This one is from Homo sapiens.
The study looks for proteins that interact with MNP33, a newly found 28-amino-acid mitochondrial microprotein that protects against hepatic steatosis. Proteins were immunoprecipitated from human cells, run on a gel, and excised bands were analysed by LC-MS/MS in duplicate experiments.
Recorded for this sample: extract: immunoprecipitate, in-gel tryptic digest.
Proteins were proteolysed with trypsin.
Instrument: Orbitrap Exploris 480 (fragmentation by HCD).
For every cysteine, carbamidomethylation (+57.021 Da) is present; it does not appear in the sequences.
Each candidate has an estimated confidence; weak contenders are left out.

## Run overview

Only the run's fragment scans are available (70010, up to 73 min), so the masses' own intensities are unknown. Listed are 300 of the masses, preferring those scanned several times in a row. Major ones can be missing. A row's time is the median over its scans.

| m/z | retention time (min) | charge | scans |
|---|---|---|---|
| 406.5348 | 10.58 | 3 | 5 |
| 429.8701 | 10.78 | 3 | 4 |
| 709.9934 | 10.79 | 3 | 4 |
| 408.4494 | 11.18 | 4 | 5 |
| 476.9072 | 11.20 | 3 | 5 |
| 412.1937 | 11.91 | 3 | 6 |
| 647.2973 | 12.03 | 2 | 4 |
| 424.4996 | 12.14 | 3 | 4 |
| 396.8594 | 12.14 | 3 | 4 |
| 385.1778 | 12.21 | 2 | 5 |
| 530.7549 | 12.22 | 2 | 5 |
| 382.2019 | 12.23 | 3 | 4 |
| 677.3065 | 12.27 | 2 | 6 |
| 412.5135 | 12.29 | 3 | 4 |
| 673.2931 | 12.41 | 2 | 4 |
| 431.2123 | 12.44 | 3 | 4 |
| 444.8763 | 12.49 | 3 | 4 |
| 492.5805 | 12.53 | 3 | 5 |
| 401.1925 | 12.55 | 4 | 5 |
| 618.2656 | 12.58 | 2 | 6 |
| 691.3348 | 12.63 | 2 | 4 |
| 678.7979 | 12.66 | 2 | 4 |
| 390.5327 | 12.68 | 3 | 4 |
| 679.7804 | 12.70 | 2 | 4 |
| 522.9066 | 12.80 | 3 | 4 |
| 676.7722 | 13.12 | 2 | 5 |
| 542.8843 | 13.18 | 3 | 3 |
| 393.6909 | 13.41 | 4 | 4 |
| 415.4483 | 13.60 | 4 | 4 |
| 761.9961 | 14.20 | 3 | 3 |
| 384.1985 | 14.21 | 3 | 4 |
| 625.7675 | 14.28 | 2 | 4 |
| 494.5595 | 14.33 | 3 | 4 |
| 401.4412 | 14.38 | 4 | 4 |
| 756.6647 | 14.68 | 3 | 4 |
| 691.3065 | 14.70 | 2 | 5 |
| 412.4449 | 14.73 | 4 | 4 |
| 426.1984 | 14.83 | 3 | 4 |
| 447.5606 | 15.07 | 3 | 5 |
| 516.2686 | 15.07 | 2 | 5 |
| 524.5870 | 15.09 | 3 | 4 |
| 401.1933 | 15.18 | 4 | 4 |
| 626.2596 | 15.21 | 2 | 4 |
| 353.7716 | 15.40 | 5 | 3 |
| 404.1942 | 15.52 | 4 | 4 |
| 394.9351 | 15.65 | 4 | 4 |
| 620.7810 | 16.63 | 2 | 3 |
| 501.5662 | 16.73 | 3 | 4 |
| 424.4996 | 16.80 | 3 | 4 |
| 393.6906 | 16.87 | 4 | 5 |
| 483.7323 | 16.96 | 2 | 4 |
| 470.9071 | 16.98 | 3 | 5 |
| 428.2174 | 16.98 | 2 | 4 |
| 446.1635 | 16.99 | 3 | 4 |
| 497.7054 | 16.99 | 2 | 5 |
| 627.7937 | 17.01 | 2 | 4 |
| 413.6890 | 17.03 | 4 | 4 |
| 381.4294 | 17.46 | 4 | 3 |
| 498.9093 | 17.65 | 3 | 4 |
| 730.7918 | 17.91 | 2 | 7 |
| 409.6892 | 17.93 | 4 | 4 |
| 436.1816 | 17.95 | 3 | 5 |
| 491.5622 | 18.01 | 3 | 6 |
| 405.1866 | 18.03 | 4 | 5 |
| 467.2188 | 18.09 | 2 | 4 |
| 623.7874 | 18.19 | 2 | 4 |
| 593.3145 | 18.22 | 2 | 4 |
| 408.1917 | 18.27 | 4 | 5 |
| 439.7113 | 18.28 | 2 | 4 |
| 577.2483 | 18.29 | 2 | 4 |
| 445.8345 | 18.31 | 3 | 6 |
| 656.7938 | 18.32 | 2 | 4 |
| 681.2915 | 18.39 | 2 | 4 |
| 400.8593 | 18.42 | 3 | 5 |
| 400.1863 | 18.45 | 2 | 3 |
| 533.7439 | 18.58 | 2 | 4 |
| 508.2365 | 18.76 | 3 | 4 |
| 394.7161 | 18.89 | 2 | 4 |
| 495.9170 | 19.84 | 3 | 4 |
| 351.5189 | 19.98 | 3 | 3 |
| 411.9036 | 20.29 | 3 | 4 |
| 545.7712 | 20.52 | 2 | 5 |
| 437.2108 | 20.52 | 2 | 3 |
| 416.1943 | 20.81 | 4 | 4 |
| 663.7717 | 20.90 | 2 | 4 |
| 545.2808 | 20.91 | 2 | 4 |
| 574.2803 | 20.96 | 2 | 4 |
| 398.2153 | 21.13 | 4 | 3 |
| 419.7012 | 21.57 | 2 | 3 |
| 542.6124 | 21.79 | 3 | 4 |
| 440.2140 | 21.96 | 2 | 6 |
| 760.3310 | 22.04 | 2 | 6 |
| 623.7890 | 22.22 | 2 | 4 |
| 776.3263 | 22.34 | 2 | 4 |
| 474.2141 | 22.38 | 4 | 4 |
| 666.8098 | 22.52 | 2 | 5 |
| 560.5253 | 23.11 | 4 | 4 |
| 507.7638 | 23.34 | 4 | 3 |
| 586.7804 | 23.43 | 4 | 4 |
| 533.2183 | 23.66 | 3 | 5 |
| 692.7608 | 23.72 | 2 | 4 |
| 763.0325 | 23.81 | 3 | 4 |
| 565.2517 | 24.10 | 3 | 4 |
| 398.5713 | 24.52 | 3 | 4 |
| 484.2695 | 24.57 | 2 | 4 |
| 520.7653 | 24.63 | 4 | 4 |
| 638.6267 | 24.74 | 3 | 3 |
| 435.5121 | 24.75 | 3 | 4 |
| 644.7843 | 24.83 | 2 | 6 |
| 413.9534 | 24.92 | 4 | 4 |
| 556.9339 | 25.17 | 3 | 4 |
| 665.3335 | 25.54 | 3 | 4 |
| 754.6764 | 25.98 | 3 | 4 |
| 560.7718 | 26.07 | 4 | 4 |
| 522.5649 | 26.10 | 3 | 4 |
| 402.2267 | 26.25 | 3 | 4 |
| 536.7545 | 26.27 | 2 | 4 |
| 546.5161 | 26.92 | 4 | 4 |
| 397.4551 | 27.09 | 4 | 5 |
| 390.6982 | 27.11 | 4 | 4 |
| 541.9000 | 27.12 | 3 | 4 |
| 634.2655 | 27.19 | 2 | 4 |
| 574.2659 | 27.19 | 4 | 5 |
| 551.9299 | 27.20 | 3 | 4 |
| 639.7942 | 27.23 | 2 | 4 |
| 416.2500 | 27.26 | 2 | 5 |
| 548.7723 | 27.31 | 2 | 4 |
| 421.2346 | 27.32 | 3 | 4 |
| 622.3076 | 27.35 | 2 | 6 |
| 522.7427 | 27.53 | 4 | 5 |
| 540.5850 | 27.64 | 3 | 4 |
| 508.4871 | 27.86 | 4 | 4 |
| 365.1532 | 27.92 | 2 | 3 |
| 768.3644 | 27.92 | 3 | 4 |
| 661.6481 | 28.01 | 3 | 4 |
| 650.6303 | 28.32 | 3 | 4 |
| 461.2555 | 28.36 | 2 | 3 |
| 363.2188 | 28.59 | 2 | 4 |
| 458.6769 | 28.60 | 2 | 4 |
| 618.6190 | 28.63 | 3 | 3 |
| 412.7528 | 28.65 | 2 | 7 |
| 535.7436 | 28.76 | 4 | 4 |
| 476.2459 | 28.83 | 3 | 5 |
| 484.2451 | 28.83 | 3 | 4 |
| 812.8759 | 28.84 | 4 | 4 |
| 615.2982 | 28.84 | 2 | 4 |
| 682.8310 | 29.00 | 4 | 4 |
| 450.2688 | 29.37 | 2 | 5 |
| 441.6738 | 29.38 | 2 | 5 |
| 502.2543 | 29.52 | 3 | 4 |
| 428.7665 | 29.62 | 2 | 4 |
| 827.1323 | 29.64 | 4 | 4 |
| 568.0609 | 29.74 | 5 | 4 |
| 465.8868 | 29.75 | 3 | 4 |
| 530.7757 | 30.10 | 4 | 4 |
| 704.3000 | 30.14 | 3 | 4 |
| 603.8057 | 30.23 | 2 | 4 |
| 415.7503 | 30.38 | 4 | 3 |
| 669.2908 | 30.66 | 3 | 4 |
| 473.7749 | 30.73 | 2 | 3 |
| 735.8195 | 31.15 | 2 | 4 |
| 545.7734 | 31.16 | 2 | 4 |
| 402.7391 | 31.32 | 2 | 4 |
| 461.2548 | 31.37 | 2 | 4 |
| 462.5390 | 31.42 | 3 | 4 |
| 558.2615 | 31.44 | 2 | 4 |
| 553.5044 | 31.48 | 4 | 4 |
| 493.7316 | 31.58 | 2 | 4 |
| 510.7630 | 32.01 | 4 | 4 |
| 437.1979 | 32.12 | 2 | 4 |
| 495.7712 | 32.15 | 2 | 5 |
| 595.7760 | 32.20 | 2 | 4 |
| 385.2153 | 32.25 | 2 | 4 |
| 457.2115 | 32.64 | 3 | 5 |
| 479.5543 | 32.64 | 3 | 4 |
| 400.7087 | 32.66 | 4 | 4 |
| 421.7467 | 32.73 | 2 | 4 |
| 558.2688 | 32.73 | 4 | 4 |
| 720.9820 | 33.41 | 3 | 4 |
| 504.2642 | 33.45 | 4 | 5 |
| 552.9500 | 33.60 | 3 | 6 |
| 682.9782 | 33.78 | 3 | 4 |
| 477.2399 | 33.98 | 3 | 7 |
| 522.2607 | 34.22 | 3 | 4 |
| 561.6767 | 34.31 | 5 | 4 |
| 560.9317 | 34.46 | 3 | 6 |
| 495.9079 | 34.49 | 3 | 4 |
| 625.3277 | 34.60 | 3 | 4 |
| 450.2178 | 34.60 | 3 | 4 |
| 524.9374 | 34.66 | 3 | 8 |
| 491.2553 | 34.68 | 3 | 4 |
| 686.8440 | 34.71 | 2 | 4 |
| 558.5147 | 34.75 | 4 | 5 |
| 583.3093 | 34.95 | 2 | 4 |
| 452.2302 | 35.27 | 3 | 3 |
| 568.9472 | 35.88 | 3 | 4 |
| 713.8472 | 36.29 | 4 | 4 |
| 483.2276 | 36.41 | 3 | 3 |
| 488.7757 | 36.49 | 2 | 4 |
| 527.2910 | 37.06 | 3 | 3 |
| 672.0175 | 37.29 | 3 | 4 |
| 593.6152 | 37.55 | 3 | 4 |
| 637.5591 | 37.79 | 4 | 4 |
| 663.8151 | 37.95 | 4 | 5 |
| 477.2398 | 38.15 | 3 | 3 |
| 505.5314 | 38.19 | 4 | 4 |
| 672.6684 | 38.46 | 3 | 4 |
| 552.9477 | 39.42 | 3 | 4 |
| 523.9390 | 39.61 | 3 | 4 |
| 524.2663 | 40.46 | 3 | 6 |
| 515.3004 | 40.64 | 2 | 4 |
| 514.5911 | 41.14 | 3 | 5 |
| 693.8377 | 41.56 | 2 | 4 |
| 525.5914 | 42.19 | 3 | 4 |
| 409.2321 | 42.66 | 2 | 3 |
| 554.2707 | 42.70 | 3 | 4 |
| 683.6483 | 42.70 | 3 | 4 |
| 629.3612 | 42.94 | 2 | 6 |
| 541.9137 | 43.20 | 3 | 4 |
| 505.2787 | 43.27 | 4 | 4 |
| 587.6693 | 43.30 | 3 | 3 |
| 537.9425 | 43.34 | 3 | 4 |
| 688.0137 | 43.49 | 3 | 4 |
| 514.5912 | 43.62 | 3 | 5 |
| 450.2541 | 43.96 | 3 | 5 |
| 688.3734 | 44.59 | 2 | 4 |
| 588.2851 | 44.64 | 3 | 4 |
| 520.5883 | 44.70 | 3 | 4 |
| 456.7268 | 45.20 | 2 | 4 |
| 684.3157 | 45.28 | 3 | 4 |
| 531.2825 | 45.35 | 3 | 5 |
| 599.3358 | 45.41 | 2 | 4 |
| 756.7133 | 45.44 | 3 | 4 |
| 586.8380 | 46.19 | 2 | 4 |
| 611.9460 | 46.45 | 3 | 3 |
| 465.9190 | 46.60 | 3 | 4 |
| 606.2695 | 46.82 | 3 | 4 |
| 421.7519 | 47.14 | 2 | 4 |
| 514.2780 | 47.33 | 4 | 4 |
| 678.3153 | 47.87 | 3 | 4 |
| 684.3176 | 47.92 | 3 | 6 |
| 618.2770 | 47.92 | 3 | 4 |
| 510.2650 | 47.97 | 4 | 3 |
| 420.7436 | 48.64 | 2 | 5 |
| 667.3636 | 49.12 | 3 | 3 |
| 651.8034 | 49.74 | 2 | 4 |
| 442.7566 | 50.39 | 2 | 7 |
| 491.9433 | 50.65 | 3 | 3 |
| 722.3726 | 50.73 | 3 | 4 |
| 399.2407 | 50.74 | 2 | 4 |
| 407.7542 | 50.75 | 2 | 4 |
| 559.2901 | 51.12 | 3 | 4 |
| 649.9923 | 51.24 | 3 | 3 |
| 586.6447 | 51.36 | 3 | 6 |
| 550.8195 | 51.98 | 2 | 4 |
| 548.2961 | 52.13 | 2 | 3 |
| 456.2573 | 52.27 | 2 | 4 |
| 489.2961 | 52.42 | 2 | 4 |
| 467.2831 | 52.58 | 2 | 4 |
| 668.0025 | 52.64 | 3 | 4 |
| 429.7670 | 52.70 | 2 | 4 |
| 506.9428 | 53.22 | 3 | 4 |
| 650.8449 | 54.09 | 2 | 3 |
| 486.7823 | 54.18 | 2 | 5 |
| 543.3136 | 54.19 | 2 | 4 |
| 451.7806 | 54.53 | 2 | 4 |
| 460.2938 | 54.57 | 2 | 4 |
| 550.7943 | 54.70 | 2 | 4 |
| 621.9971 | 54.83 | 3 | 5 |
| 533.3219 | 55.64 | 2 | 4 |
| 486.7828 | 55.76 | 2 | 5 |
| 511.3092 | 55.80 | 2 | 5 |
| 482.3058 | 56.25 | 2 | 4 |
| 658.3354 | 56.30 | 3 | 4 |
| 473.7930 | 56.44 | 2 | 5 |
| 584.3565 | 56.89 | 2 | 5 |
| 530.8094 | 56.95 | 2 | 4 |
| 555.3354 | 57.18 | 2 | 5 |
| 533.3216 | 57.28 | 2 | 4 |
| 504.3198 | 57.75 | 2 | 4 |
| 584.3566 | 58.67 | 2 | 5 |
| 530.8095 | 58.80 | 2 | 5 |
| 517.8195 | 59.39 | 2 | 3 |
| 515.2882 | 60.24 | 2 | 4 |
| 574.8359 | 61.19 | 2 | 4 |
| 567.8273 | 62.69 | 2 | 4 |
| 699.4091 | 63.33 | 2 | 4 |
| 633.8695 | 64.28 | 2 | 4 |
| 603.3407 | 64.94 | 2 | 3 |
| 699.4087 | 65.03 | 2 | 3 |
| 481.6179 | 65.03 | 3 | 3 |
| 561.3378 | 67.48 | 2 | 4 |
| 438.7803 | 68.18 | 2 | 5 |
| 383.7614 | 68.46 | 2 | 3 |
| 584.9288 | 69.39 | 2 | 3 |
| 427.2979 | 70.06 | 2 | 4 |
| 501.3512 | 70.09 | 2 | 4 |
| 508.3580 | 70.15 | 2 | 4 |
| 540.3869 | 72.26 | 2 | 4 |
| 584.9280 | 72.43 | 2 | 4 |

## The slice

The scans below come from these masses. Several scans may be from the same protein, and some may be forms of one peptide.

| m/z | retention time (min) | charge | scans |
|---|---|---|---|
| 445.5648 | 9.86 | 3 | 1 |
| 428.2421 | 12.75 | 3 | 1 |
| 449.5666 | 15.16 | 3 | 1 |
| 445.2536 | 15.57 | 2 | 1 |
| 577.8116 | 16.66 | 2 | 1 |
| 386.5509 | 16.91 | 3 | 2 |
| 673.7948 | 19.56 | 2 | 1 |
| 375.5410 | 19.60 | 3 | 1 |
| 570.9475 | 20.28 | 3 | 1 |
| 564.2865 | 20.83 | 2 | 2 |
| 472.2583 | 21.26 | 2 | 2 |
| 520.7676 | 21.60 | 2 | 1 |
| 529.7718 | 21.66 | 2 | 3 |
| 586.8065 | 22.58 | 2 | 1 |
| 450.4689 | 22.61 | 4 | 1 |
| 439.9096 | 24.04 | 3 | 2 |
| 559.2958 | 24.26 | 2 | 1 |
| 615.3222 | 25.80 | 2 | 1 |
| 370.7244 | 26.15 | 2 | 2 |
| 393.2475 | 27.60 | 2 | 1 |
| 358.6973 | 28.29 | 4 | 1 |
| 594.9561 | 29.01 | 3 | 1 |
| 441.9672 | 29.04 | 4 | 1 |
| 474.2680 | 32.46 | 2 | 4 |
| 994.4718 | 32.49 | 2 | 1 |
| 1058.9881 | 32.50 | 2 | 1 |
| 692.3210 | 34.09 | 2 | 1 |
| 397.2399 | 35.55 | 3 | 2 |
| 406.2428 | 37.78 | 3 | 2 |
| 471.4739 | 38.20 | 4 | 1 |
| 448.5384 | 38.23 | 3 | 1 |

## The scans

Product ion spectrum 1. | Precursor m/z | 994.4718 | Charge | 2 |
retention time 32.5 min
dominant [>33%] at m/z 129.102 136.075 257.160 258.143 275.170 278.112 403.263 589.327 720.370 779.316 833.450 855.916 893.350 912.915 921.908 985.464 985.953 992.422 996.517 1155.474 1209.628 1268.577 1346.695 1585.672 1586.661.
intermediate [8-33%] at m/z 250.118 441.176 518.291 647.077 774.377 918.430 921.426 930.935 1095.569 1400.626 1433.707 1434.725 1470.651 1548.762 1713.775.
Ion assignments: y1-H2O at 129.102, imm. Y at 136.075, a2 at 250.118, y2-H2O at 257.160, y2-NH3 at 258.143, y2 at 275.170, b2 at 278.112, y3 at 403.263, b3 at 441.176, y4 at 518.291, y5 at 589.327, y6 at 720.370, y13 2+ at 774.377, b6 at 779.316, y7 at 833.450, y14 2+ at 855.916, b7 at 893.350, b15-NH3 2+ at 912.915, b15 2+ at 921.426, p-H2O 2+ at 985.464, p-NH3 2+ at 985.953, b8 at 992.422, y8 at 996.517, y9 at 1095.569, b9 at 1155.474, y10 at 1209.628, b10 at 1268.577, y11 at 1346.695, y12 at 1433.707, b12 at 1470.651, b13 at 1585.672, b14 at 1713.775
Assignment: YNYNSHNVYIMADKQK (confidence 99%)

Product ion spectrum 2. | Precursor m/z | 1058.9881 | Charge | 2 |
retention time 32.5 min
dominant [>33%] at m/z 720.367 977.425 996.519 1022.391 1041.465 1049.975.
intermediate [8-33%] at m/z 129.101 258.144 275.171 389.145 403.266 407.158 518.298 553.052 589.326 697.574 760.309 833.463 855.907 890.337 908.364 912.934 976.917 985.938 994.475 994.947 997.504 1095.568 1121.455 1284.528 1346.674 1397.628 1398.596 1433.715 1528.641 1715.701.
Compared with scan 1, the neutral mass is about 129.03 Da heavier. The peaks in common include that scan's y5, y6, y7, y8, y9, y11, y12 and y14 2+. Moved by the same mass: scan 1's b6 to 908.364 (b7 here), b7 to 1022.391 (b8 here), b8 to 1121.455 (b9 here), b9 to 1284.528 (b10 here), b10 to 1397.628 (b11 here).
Ion assignments: y1-H2O at 129.101, y2-NH3 at 258.144, y2 at 275.171, b3-H2O at 389.145, y3 at 403.266, b3 at 407.158, y4 at 518.298, y5 at 589.326, y6 at 720.367, y7 at 833.463, y14 2+ at 855.907, b7-H2O at 890.337, b7 at 908.364, y15 2+ at 912.934, b16-H2O 2+ at 976.917, b16-NH3 2+ at 977.425, b16 2+ at 985.938, y16 2+ at 994.475, y8 at 996.519, b8 at 1022.391, p-H2O 2+ at 1049.975, y9 at 1095.568, b9 at 1121.455, b10 at 1284.528, y11 at 1346.674, b11 at 1397.628, y12 at 1433.715, b12 at 1528.641
Assignment: EYNYNSHNVYIMADKQK (confidence 99%)

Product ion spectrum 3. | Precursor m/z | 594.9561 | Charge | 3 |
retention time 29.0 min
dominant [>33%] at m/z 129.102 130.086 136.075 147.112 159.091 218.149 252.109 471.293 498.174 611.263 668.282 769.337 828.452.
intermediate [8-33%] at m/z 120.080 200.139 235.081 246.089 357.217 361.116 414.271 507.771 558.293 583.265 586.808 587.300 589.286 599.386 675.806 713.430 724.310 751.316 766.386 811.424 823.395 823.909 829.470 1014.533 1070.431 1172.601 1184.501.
Ion assignments: y1-H2O at 129.102, y1-NH3 at 130.086, y1 at 147.112, imm. W at 159.091, y2-H2O at 200.139, y2 at 218.149, b2-NH3 at 235.081, int(NM) at 246.089, b2 at 252.109, y7 2+ at 357.217, int(NMD) at 361.116, y4 at 414.271, y5 at 471.293, b4 at 498.174, y9 2+ at 507.771, y10 2+ at 558.293, a5 at 583.265, y11 2+ at 586.808, p-NH3 3+ at 589.286, y6 at 599.386, b5 at 611.263, b6 at 668.282, y7 at 713.430, b7-H2O at 751.316, y14 2+ at 766.386, b7 at 769.337, y8-NH3 at 811.424, y15 2+ at 823.395, y8 at 828.452, y9 at 1014.533, b9 at 1070.431, y11 at 1172.601
Assignment: HNMDIGTWDNKGPVAK (confidence 99%)

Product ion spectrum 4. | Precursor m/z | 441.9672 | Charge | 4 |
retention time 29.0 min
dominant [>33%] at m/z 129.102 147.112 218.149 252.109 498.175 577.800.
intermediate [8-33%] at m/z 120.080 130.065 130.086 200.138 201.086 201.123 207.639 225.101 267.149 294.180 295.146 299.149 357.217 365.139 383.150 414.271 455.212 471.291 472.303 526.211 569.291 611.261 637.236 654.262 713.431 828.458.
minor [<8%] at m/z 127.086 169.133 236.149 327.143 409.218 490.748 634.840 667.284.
Relative to scan 3, the neutral mass is about 18.01 Da lighter. The peaks in common include scan 3's b5, y1, y2, y4, y5, y7, y7 2+ and y8. Moved by the same mass, divided by the ion's charge: that scan's y11 2+ to 577.800.
Ion assignments: y1-H2O at 129.102, y1-NH3 at 130.086, y1 at 147.112, y2-H2O at 200.138, y2-NH3 at 201.123, y4 2+ at 207.639, y2 at 218.149, y5 2+ at 236.149, b2 at 252.109, int(GT[-18.0106]W) at 327.143, y7 2+ at 357.217, b3-H2O at 365.139, b3 at 383.150, y4 at 414.271, y5 at 471.291, b4 at 498.175, y11-NH3 2+ at 569.291, y11 2+ at 577.800, b5 at 611.261, b12-H2O 2+ at 667.284, y7 at 713.431, y8 at 828.458
Assignment: HNMDIGT[-18.0106]WDNKGPVAK (confidence 80%) / anything else (confidence 20%)

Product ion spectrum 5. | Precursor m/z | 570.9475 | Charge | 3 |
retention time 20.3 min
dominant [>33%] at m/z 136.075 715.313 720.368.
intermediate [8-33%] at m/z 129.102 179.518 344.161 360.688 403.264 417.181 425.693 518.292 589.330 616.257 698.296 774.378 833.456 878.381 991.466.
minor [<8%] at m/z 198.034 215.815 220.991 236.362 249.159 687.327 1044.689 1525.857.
Compared with scan 1, this peptide measures about 277.11 Da lighter. Shared peaks include scan 1's y3, y4, y5, y6, y7 and y13 2+. Moved by the same mass: scan 1's b8 to 715.313 (b6 here), b9 to 878.381 (b7 here), b10 to 991.466 (b8 here).
Ion assignments: y1-H2O at 129.102, imm. Y at 136.075, y6 2+ at 360.688, y3 at 403.264, y4 at 518.292, y5 at 589.330, b6-NH3 at 698.296, b6 at 715.313, y6 at 720.368, y13 2+ at 774.378, y7 at 833.456, b7 at 878.381, b8 at 991.466
Assignment: YNSHNVYIMADKQK (confidence 99%)

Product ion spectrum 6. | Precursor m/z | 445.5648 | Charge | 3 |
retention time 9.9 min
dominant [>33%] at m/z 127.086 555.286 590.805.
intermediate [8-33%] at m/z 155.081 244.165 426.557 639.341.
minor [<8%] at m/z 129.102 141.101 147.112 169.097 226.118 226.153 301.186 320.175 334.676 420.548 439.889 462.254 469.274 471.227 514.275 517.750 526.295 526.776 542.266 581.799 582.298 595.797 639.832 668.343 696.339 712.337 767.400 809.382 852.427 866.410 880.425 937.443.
Ion assignments: a2 at 127.086, y1-H2O at 129.102, int(PA-CO) at 141.101, y1 at 147.112, b2 at 155.081, int(PA) at 169.097, b3 at 226.118, y2-H2O at 226.153, y2 at 244.165, y3 at 301.186, y14 3+ at 426.557, p-NH3 3+ at 439.889, y10 2+ at 462.254, y5 at 469.274, b12 2+ at 517.750, y6 at 526.295, y11 2+ at 526.776, y12 2+ at 555.286, y13-H2O 2+ at 581.799, y13-NH3 2+ at 582.298, y13 2+ at 590.805, b8 at 712.337, y9 at 767.400, b9 at 809.382, b10 at 866.410
Assignment: GPAGERGSPGPAGPK (confidence 99%)

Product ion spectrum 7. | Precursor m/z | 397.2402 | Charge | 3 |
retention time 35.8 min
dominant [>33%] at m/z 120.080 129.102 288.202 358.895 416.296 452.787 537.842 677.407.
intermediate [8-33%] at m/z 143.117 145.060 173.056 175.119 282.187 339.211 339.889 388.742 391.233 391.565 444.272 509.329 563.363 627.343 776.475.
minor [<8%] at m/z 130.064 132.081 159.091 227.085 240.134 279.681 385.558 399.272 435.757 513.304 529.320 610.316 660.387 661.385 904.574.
Ion assignments: imm. F at 120.080, a2 at 145.060, b2 at 173.056, y1 at 175.119, y4 2+ at 282.187, y2 at 288.202, y5 2+ at 339.211, y8 3+ at 339.889, y9 3+ at 358.895, y6 2+ at 388.742, p-H2O 3+ at 391.233, p-NH3 3+ at 391.565, y3-NH3 at 399.272, y3 at 416.296, y7-NH3 2+ at 444.272, y7 2+ at 452.787, y8 2+ at 509.329, b5 at 513.304, y9 2+ at 537.842, y4 at 563.363, b6-NH3 at 610.316, b6 at 627.343, y5-NH3 at 660.387, y5 at 677.407, y6 at 776.475, y7 at 904.574
Assignment: N[+0.9840]GIKVNFKIR (confidence 99%)

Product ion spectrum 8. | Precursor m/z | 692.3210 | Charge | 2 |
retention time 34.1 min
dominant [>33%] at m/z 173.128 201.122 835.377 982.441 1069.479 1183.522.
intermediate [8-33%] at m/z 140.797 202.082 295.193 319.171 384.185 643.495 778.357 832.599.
Ion assignments: a2 at 173.128, b2 at 201.122, int(NS) at 202.082, y3 at 319.171, b4-H2O at 384.185, y7 at 778.357, y8 at 835.377, y9 at 982.441, y10 at 1069.479, y11 at 1183.522
Assignment: SLNSFGGCLEGSR (confidence 99%)

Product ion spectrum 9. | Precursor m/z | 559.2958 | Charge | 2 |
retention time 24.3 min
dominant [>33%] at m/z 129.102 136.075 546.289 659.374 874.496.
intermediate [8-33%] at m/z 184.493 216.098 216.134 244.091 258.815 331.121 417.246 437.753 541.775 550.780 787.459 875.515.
Ion assignments: a2 at 216.098, int(SK) at 216.134, b2 at 244.091, b3 at 331.121, y3 at 417.246, y7 2+ at 437.753, y4 at 546.289, p-NH3 2+ at 550.780, y5 at 659.374, y6 at 787.459, y7 at 874.496
Assignment: NESKIEIER (confidence 99%)

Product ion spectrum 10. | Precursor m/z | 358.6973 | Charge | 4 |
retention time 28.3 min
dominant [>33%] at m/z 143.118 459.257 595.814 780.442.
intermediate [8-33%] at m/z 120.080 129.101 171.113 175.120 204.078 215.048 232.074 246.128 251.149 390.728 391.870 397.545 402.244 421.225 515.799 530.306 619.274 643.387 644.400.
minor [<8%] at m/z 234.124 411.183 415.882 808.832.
Ion assignments: a2 at 143.118, b2 at 171.113, y1 at 175.120, int(AC-CO) at 204.078, int(AC) at 232.074, int(LH) at 251.149, y6 2+ at 390.728, y9 3+ at 397.545, y3 at 402.244, int(CLH) at 411.183, y10 3+ at 421.225, y7 2+ at 459.257, y8 2+ at 515.799, y4 at 530.306, y9 2+ at 595.814, y5 at 643.387, y6 at 780.442
Assignment: GLACLHHLQNLR (confidence 99%)

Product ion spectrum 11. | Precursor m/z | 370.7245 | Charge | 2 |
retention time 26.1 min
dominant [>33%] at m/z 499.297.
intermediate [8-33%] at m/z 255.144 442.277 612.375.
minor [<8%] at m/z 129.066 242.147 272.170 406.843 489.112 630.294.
Ion assignments: b2 at 129.066, b3 at 242.147, y2-NH3 at 255.144, y2 at 272.170, y4 at 442.277, y5 at 499.297, y6 at 612.375
Assignment: GALGGLPR (confidence 99%)

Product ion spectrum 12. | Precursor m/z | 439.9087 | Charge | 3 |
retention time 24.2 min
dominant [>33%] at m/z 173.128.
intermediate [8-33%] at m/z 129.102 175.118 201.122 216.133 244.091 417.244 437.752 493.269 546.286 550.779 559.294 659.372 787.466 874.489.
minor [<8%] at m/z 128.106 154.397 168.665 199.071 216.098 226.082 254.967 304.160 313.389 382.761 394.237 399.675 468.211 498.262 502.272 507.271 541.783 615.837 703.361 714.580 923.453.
Against scan 9, this peptide measures about 200.13 Da heavier. Recurring here: scan 9's y3, y4, y5, y6, y7 and y7 2+.
Ion assignments: a2 at 173.128, y1 at 175.118, b2 at 201.122, int(NE-CO) at 216.098, int(SK) at 216.133, int(NE-H2O) at 226.082, int(NE) at 244.091, y2 at 304.160, y6 2+ at 394.237, y3 at 417.244, y7 2+ at 437.752, y8-H2O 2+ at 493.269, y8 2+ at 502.272, y4 at 546.286, y9-NH3 2+ at 550.779, y9 2+ at 559.294, y10 2+ at 615.837, y5 at 659.372, y6 at 787.466, y7 at 874.489
Assignment: SLNESKIEIER (confidence 90%)

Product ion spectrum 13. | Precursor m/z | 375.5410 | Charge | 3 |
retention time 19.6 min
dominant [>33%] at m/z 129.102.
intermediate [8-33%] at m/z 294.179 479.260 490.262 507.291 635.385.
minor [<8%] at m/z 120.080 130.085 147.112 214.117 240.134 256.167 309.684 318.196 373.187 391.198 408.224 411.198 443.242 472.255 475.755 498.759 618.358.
Ion assignments: b2 2+ at 129.102, y3-NH3 at 373.187, y6 2+ at 391.198, b8 2+ at 475.755, b4-NH3 at 490.262, y8 2+ at 498.759, b4 at 507.291
Assignment: KKSYVESQR (confidence 75%) / KIQASTMAFK (confidence 10%) / anything else (confidence 15%)

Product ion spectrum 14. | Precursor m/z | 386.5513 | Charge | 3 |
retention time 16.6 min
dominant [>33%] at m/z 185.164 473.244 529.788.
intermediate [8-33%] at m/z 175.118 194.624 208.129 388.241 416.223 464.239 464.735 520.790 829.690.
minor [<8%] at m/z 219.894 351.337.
Ion assignments: y1 at 175.118, a2 at 185.164, y3 2+ at 194.624, y3 at 388.241, y7 2+ at 416.223, y8-H2O 2+ at 464.239, y8-NH3 2+ at 464.735, y8 2+ at 473.244, y9-H2O 2+ at 520.790, y9 2+ at 529.788
Assignment: VLNTNIDGRR (confidence 99%)

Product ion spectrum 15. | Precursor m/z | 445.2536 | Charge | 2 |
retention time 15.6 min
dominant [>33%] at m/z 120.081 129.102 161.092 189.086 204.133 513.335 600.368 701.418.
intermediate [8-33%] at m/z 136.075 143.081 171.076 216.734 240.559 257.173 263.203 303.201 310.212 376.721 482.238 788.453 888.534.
Ion assignments: no ion series assigned
Assignment: no peptide assigned

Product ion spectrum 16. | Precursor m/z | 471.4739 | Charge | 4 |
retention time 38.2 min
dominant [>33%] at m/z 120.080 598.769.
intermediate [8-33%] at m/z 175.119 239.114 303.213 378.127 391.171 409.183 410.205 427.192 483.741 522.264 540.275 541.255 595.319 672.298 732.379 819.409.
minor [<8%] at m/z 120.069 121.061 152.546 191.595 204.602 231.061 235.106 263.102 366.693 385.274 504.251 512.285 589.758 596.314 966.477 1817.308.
Ion assignments: imm. F at 120.080, y1 at 175.119, int(DD) at 231.061, int(FS) at 235.106, b2 at 239.114, int(FD) at 263.102, y2 at 303.213, y5 2+ at 366.693, int(FDD) at 378.127, b4-H2O at 409.183, y6 2+ at 410.205, b4 at 427.192, y7 2+ at 483.741, a5 at 512.285, b5-H2O at 522.264, b5 at 540.275, y8 2+ at 541.255, y9-H2O 2+ at 589.758, y4 at 595.319, y9 2+ at 598.769, y10 2+ at 672.298, y5 at 732.379, y6 at 819.409, y7 at 966.477
Assignment: HTTSIFDDFSHYEKR (confidence 99%)

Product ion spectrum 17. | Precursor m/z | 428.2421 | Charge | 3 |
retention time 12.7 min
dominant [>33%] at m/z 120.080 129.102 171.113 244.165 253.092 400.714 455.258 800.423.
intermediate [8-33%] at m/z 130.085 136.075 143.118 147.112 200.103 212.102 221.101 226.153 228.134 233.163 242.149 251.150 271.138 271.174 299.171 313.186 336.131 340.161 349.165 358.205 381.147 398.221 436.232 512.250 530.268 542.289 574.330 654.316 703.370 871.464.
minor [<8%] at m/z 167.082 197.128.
Ion assignments: y1-H2O at 129.102, y1-NH3 at 130.085, a2 at 143.118, y1 at 147.112, b2 at 171.113, int(GAA) at 200.103, b3 at 242.149, int(GAAV) at 299.171, b4 at 313.186, y7 2+ at 400.714, y8 2+ at 436.232, y5 at 574.330, int(PEGNQK) at 654.316, y6 at 703.370, y7 at 800.423, y8 at 871.464
Assignment: LGAAVAPEGNQKK (confidence 99%)

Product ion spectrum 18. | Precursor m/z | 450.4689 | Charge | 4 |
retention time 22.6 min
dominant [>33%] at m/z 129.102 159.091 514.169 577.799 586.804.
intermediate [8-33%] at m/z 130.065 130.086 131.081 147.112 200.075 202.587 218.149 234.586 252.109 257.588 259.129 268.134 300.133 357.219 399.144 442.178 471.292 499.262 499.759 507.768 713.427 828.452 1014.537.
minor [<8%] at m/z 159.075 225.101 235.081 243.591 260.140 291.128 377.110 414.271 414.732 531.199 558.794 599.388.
Against scan 3, the neutral mass is about 16.00 Da heavier. The peaks in common include that scan's y5, y6, y7, y7 2+, y8, y9, y9 2+ and y11 2+. Moved by the same mass: that scan's b4 to 514.169.
Ion assignments: y1-H2O at 129.102, y1-NH3 at 130.086, int(GT-CO) at 131.081, y1 at 147.112, int(GT) at 159.075, imm. W at 159.091, b3 2+ at 200.075, y2 at 218.149, b2-NH3 at 235.081, b2 at 252.109, b4 2+ at 257.588, y7 2+ at 357.219, int(NM[+15.9949]D) at 377.110, b3 at 399.144, y4 at 414.271, y8 2+ at 414.732, y5 at 471.292, y9-NH3 2+ at 499.262, y9-NH3 2+ 13C at 499.759, y9 2+ at 507.768, b4 at 514.169, y11-H2O 2+ at 577.799, y11 2+ at 586.804, y6 at 599.388, y7 at 713.427, y8 at 828.452, y9 at 1014.537
Assignment: HNM[+15.9949]DIGTWDNKGPVAK (confidence 99%)

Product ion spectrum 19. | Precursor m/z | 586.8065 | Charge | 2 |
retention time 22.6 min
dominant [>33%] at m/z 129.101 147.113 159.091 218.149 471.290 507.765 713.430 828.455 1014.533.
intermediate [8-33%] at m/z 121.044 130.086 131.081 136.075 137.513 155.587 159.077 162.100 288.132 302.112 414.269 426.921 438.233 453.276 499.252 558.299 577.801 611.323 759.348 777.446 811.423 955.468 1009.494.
Against scan 3, this peptide measures about 610.25 Da lighter. The peaks in common include scan 3's y2, y4, y5, y7, y8, y9, y9 2+ and y10 2+.
Ion assignments: y1-H2O at 129.101, y1-NH3 at 130.086, a2 at 131.081, y1 at 147.113, b2 at 159.077, imm. W at 159.091, y2 at 218.149, int(TW) at 288.132, int(WD) at 302.112, y4 at 414.269, y5 at 471.290, y9-NH3 2+ at 499.252, y9 2+ at 507.765, y10 2+ at 558.299, p-H2O 2+ at 577.801, y7 at 713.430, b7 at 759.348, y8-NH3 at 811.423, y8 at 828.455, b9 at 955.468, y9 at 1014.533
Assignment: GTWDNKGPVAK (confidence 99%)

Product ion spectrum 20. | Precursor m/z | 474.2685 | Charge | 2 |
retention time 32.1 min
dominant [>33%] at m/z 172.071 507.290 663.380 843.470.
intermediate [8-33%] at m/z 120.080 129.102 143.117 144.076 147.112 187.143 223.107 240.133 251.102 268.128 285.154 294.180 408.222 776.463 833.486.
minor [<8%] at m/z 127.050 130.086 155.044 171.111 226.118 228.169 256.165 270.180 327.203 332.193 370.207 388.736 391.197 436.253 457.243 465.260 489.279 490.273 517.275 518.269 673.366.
Ion assignments: imm. F at 120.080, y1-H2O at 129.102, y1-NH3 at 130.086, int(GI-CO) at 143.117, a2 at 144.076, y1 at 147.112, b2-NH3 at 155.044, int(GI) at 171.111, b2 at 172.071, int(K[+27.9949]V-CO) at 228.169, int(K[+27.9949]V) at 256.165, b3-NH3 at 268.128, int(IK[+27.9949]) at 270.180, b3 at 285.154, y2 at 294.180, int(GIK[+27.9949]) at 327.203, y5 2+ at 332.193, int(K[+27.9949]VN) at 370.207, y6 2+ at 388.736, y3-NH3 at 391.197, y3 at 408.222, p-H2O 2+ at 465.260, y4-H2O at 489.279, y4 at 507.290, int(K[+27.9949]VNF) at 517.275, y5 at 663.380, y6 at 776.463, y7 at 833.486
Assignment: NGIK[+27.9949]VNFK (confidence 90%)

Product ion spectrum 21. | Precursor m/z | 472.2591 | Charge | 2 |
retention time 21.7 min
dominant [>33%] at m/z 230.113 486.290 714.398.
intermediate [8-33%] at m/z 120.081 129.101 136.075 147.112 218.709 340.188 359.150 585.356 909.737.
Ion assignments: y1-H2O at 129.101, y1 at 147.112, b2 at 230.113, int(PLE) at 340.188, b3 at 359.150, y4 at 486.290, y5 at 585.356, y6 at 714.398
Assignment: TQEVPLEK (confidence 99%)

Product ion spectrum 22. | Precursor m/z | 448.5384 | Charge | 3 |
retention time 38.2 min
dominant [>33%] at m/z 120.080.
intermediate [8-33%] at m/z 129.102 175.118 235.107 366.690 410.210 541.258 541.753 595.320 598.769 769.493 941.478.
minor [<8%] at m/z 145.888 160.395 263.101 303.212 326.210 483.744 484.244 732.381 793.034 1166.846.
Against scan 16, the neutral mass is about 539.27 Da lighter. Recurring here: that scan's y2, y4, y5, y5 2+, y6 2+, y7 2+, y8 2+ and y9 2+.
Ion assignments: imm. F at 120.080, y1 at 175.118, a2 at 235.107, b2 at 263.101, y2 at 303.212, y5 2+ at 366.690, y6 2+ at 410.210, y7 2+ at 483.744, y7 2+ 13C at 484.244, y8 2+ at 541.258, y4 at 595.320, y9 2+ at 598.769, y5 at 732.381
Assignment: FDDFSHYEKR (confidence 99%)

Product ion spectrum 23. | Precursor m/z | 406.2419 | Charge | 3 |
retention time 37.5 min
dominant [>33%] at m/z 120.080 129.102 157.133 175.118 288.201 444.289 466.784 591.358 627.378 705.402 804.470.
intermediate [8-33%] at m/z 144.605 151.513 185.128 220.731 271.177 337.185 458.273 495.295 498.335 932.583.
Ion assignments: imm. F at 120.080, y2 2+ at 144.605, y1 at 175.118, y2-NH3 at 271.177, y2 at 288.201, y3 at 444.289, y7-NH3 2+ at 458.273, y7 2+ at 466.784, b5-NH3 at 495.295, y4 at 591.358, y5 at 705.402, y6 at 804.470
Assignment: NGIKVNFK[+27.9949]IR (confidence 90%)

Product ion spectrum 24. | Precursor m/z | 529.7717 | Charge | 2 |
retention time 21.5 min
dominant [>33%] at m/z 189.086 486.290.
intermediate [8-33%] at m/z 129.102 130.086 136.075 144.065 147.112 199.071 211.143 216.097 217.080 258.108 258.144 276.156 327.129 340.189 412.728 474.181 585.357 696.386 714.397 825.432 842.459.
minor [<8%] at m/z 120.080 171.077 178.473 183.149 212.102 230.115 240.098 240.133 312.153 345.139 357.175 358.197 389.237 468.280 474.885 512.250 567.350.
Compared with scan 21, this peptide measures about 115.03 Da heavier. Recurring here: that scan's y1, y4, y5 and y6. Shifted by that mass: that scan's b2 to 345.139 (b3 here), b3 to 474.181 (b4 here).
Ion assignments: y1-H2O at 129.102, y1-NH3 at 130.086, y1 at 147.112, int(PL-CO) at 183.149, a2 at 189.086, b2-H2O at 199.071, int(PL) at 211.143, b2 at 217.080, int(QE-H2O) at 240.098, int(QE) at 258.108, y2-H2O at 258.144, y2 at 276.156, b3-H2O at 327.129, b3 at 345.139, int(QEV) at 357.175, y3 at 389.237, y7-H2O 2+ at 412.728, y4-H2O at 468.280, b4 at 474.181, y4 at 486.290, y5-H2O at 567.350, y5 at 585.357, y6-H2O at 696.386, y6 at 714.397, y7-NH3 at 825.432, y7 at 842.459
Assignment: DTQEVPLEK (confidence 99%)

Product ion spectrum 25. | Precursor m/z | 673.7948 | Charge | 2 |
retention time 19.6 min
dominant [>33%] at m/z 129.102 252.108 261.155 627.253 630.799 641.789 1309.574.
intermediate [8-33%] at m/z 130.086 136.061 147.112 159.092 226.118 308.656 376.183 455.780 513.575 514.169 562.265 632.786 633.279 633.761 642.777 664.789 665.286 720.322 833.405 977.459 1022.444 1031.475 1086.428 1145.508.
Compared with scan 18, the neutral mass is about 452.27 Da lighter. Shared peaks include that scan's b2, b4 and y1. Shifted by that mass: scan 18's y7 to 261.155 (y2 here), y8 to 376.183 (y3 here), y9 to 562.265 (y4 here).
Ion assignments: y1-H2O at 129.102, y1-NH3 at 130.086, y1 at 147.112, imm. W at 159.092, b2 at 252.108, y2 at 261.155, y3 at 376.183, b4 at 514.169, y4 at 562.265, b5 at 627.253, p-CH4SO 2+ at 641.789, p-H2O 2+ at 664.789, y6 at 720.322, y7 at 833.405, y9-CH4SO at 1031.475, b9 at 1086.428
Assignment: HNM[+15.9949]DIGTWDNK (confidence 99%)

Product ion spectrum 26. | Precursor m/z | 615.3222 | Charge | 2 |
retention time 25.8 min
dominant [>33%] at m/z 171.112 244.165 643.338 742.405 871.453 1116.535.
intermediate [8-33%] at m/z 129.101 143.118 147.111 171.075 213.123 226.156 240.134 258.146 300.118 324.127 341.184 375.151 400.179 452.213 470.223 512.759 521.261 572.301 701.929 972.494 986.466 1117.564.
Ion assignments: y1-H2O at 129.101, a2 at 143.118, y1 at 147.111, b2 at 171.112, b3-H2O at 240.134, y2 at 244.165, b3 at 258.146, b4-H2O at 341.184, int(GSTE) at 375.151, int(VAS[+27.9949]N) at 400.179, b5-H2O at 470.223, y10-H2O 2+ at 521.261, y5 at 572.301, y6 at 643.338, y7 at 742.405, y8 at 871.453, y9 at 972.494, b10 at 986.466
Assignment: LGSTEVAS[+27.9949]NVPK (confidence 85%) / anything else (confidence 15%)

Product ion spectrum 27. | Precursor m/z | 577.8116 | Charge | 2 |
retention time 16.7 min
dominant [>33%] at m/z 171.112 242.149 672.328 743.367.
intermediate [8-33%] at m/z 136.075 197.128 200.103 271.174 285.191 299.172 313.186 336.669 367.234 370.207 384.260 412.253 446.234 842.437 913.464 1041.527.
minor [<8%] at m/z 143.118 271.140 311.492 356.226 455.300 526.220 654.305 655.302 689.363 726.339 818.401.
Compared with scan 17, this peptide measures about 128.10 Da lighter. Recurring here: scan 17's b2, b3 and b4. Shifted by that mass, divided by the ion's charge: scan 17's y5 to 446.234 (y4 here), y7 to 672.328 (y6 here), y7 2+ to 336.669 (y6 2+ here), y8 to 743.367 (y7 here).
Ion assignments: a2 at 143.118, b2 at 171.112, int(GAA) at 200.103, b3 at 242.149, a4 at 285.191, int(GAAV) at 299.172, b4 at 313.186, y6 2+ at 336.669, a5 at 384.260, b5 at 412.253, y4 at 446.234, int(PEGNQ) at 526.220, y6-NH3 at 655.302, y6 at 672.328, y7-NH3 at 726.339, y7 at 743.367, y8 at 842.437, y9 at 913.464, y11 at 1041.527
Assignment: LGAAVAPEGNQK (confidence 99%)

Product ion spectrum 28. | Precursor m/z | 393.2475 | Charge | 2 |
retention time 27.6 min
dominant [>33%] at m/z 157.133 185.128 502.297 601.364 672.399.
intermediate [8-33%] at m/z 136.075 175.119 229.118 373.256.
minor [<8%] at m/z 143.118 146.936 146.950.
Ion assignments: a2 at 157.133, y1 at 175.119, b2 at 185.128, int(VE) at 229.118, y3 at 373.256, y4 at 502.297, y5 at 601.364, y6 at 672.399
Assignment: IAVEVVR (confidence 99%)

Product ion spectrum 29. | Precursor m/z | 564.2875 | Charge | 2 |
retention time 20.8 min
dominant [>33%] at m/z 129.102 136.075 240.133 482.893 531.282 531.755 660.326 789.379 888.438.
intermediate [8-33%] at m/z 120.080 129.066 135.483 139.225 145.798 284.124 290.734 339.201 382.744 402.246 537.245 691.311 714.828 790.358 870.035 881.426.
Ion assignments: b2 at 240.133, b3 at 339.201, y3 at 402.246, y4 at 531.282, y5 at 660.326, y6 at 789.379, y7 at 888.438
Assignment: [-17.0265]-QKVEEELNR (confidence 99%)

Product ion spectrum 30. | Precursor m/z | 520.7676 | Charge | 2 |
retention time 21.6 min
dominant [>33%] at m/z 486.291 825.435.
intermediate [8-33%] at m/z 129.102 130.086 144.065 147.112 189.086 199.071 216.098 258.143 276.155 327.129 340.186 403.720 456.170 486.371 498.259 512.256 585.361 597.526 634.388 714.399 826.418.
Relative to scan 24, the neutral mass is about 18.01 Da lighter. Recurring here: scan 24's y1, y2, y4, y5 and y6. Shifted by that mass: scan 24's b2 to 199.071, b3 to 327.129, b4 to 456.170.
Ion assignments: y1-H2O at 129.102, y1-NH3 at 130.086, y1 at 147.112, b2 at 199.071, y2-H2O at 258.143, y2 at 276.155, b3 at 327.129, int(PLE) at 340.186, b4 at 456.170, y4 at 486.291, p-NH3 2+ at 512.256, y5 at 585.361, y6 at 714.399, y7-NH3 at 825.435
Assignment: D[-18.0106]TQEVPLEK (confidence 50%) / DT[-18.0106]QEVPLEK (confidence 40%)

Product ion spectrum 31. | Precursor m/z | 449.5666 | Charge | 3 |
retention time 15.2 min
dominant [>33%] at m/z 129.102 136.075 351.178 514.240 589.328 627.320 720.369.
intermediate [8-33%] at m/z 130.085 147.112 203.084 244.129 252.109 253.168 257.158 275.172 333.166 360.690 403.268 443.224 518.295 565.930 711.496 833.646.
Against scan 5, this peptide measures about 364.14 Da lighter. Recurring here: that scan's y3, y4, y5, y6 and y6 2+. Moved by the same mass: scan 5's b6 to 351.178 (b3 here), b7 to 514.240 (b4 here), b8 to 627.320 (b5 here).
Ion assignments: y1-H2O at 129.102, y1-NH3 at 130.085, imm. Y at 136.075, y1 at 147.112, int(MA) at 203.084, int(DK) at 244.129, b2 at 252.109, y2-H2O at 257.158, y2 at 275.172, b3-H2O at 333.166, b3 at 351.178, y6 2+ at 360.690, y3 at 403.268, int(ADKQ) at 443.224, b4 at 514.240, y4 at 518.295, y5 at 589.328, b5 at 627.320, y6 at 720.369
Assignment: HNVYIMADKQK (confidence 99%)

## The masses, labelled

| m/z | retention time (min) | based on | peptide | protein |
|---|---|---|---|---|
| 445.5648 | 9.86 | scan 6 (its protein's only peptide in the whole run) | GPAGERGSPGPAGPK | COL1A1 (rests on one peptide) |
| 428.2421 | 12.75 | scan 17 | LGAAVAPEGNQKK | DMAC2 |
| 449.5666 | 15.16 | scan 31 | HNVYIMADKQK | GFP |
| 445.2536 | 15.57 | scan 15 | no label | - |
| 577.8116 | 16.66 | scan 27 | LGAAVAPEGNQK | DMAC2 |
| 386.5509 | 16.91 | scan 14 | VLNTNIDGRR | RPS18 |
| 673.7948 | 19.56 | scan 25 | HNM[+15.9949]DIGTWDNK | YTHDF2 (or a close relative) |
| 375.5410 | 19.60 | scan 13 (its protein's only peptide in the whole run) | KKSYVESQR (uncertain) | CEP192, if the peptide is right (rests on one peptide) |
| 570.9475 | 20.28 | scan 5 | YNSHNVYIMADKQK | GFP |
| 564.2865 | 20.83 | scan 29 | [-17.0265]-QKVEEELNR | DSP |
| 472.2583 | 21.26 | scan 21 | TQEVPLEK | YTHDF2 (or a close relative) |
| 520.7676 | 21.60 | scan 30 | D[-18.0106]TQEVPLEK (site uncertain) | YTHDF2 (or a close relative) |
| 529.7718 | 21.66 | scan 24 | DTQEVPLEK | YTHDF2 (or a close relative) |
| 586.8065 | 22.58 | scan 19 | GTWDNKGPVAK | YTHDF2 |
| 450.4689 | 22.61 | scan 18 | HNM[+15.9949]DIGTWDNKGPVAK | YTHDF2 |
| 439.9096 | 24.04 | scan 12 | SLNESKIEIER | DSP |
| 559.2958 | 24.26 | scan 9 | NESKIEIER | DSP |
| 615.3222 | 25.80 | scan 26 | LGSTEVAS[+27.9949]NVPK | YTHDF2 |
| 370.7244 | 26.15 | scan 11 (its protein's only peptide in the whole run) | GALGGLPR | SLC25A35 (rests on one peptide) |
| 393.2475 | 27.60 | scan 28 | IAVEVVR | NUBPL |
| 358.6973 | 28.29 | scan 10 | GLACLHHLQNLR | DMAC2 |
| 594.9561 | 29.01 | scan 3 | HNMDIGTWDNKGPVAK | YTHDF2 |
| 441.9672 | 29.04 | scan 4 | HNMDIGT[-18.0106]WDNKGPVAK (uncertain) | YTHDF2, if the peptide is right |
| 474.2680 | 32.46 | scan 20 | NGIK[+27.9949]VNFK | GFP |
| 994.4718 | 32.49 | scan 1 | YNYNSHNVYIMADKQK | GFP |
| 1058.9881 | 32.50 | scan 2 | EYNYNSHNVYIMADKQK | GFP |
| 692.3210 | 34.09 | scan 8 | SLNSFGGCLEGSR | KRT78 (or a close relative), a contaminant |
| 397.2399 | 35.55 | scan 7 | N[+0.9840]GIKVNFKIR | GFP |
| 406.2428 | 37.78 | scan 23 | NGIKVNFK[+27.9949]IR | GFP |
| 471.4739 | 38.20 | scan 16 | HTTSIFDDFSHYEKR | YTHDF2 |
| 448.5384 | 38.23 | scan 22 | FDDFSHYEKR | YTHDF2 |

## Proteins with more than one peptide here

- Scans 1, 2, 5, 7, 20, 23 and 31: 6 peptides of Green fluorescent protein (GFP, P42212, Aequorea victoria). These scans cover residues 142-168 of its 238 residues.
- Scans 3, 16, 18, 19, 21, 22, 24, 25, 26 and 30: 8 peptides of YTH domain-containing family protein 2 (YTHDF2, Q9Y5A9). These scans cover residues 194-205, 271-286, 528-536 and 549-563 of its 579 residues. 3 of the peptides could also come from a close relative. Scan 4 may belong here too.
- Scans 9, 12 and 29: 3 peptides of Desmoplakin (DSP, P15924). These scans cover residues 1571-1579 and 1695-1705 of its 2871 residues.
- Scans 10, 17 and 27: 3 peptides of Distal membrane-arm assembly complex protein 2 (DMAC2, Q9NW81). These scans cover residues 25-37 and 191-202 of its 257 residues.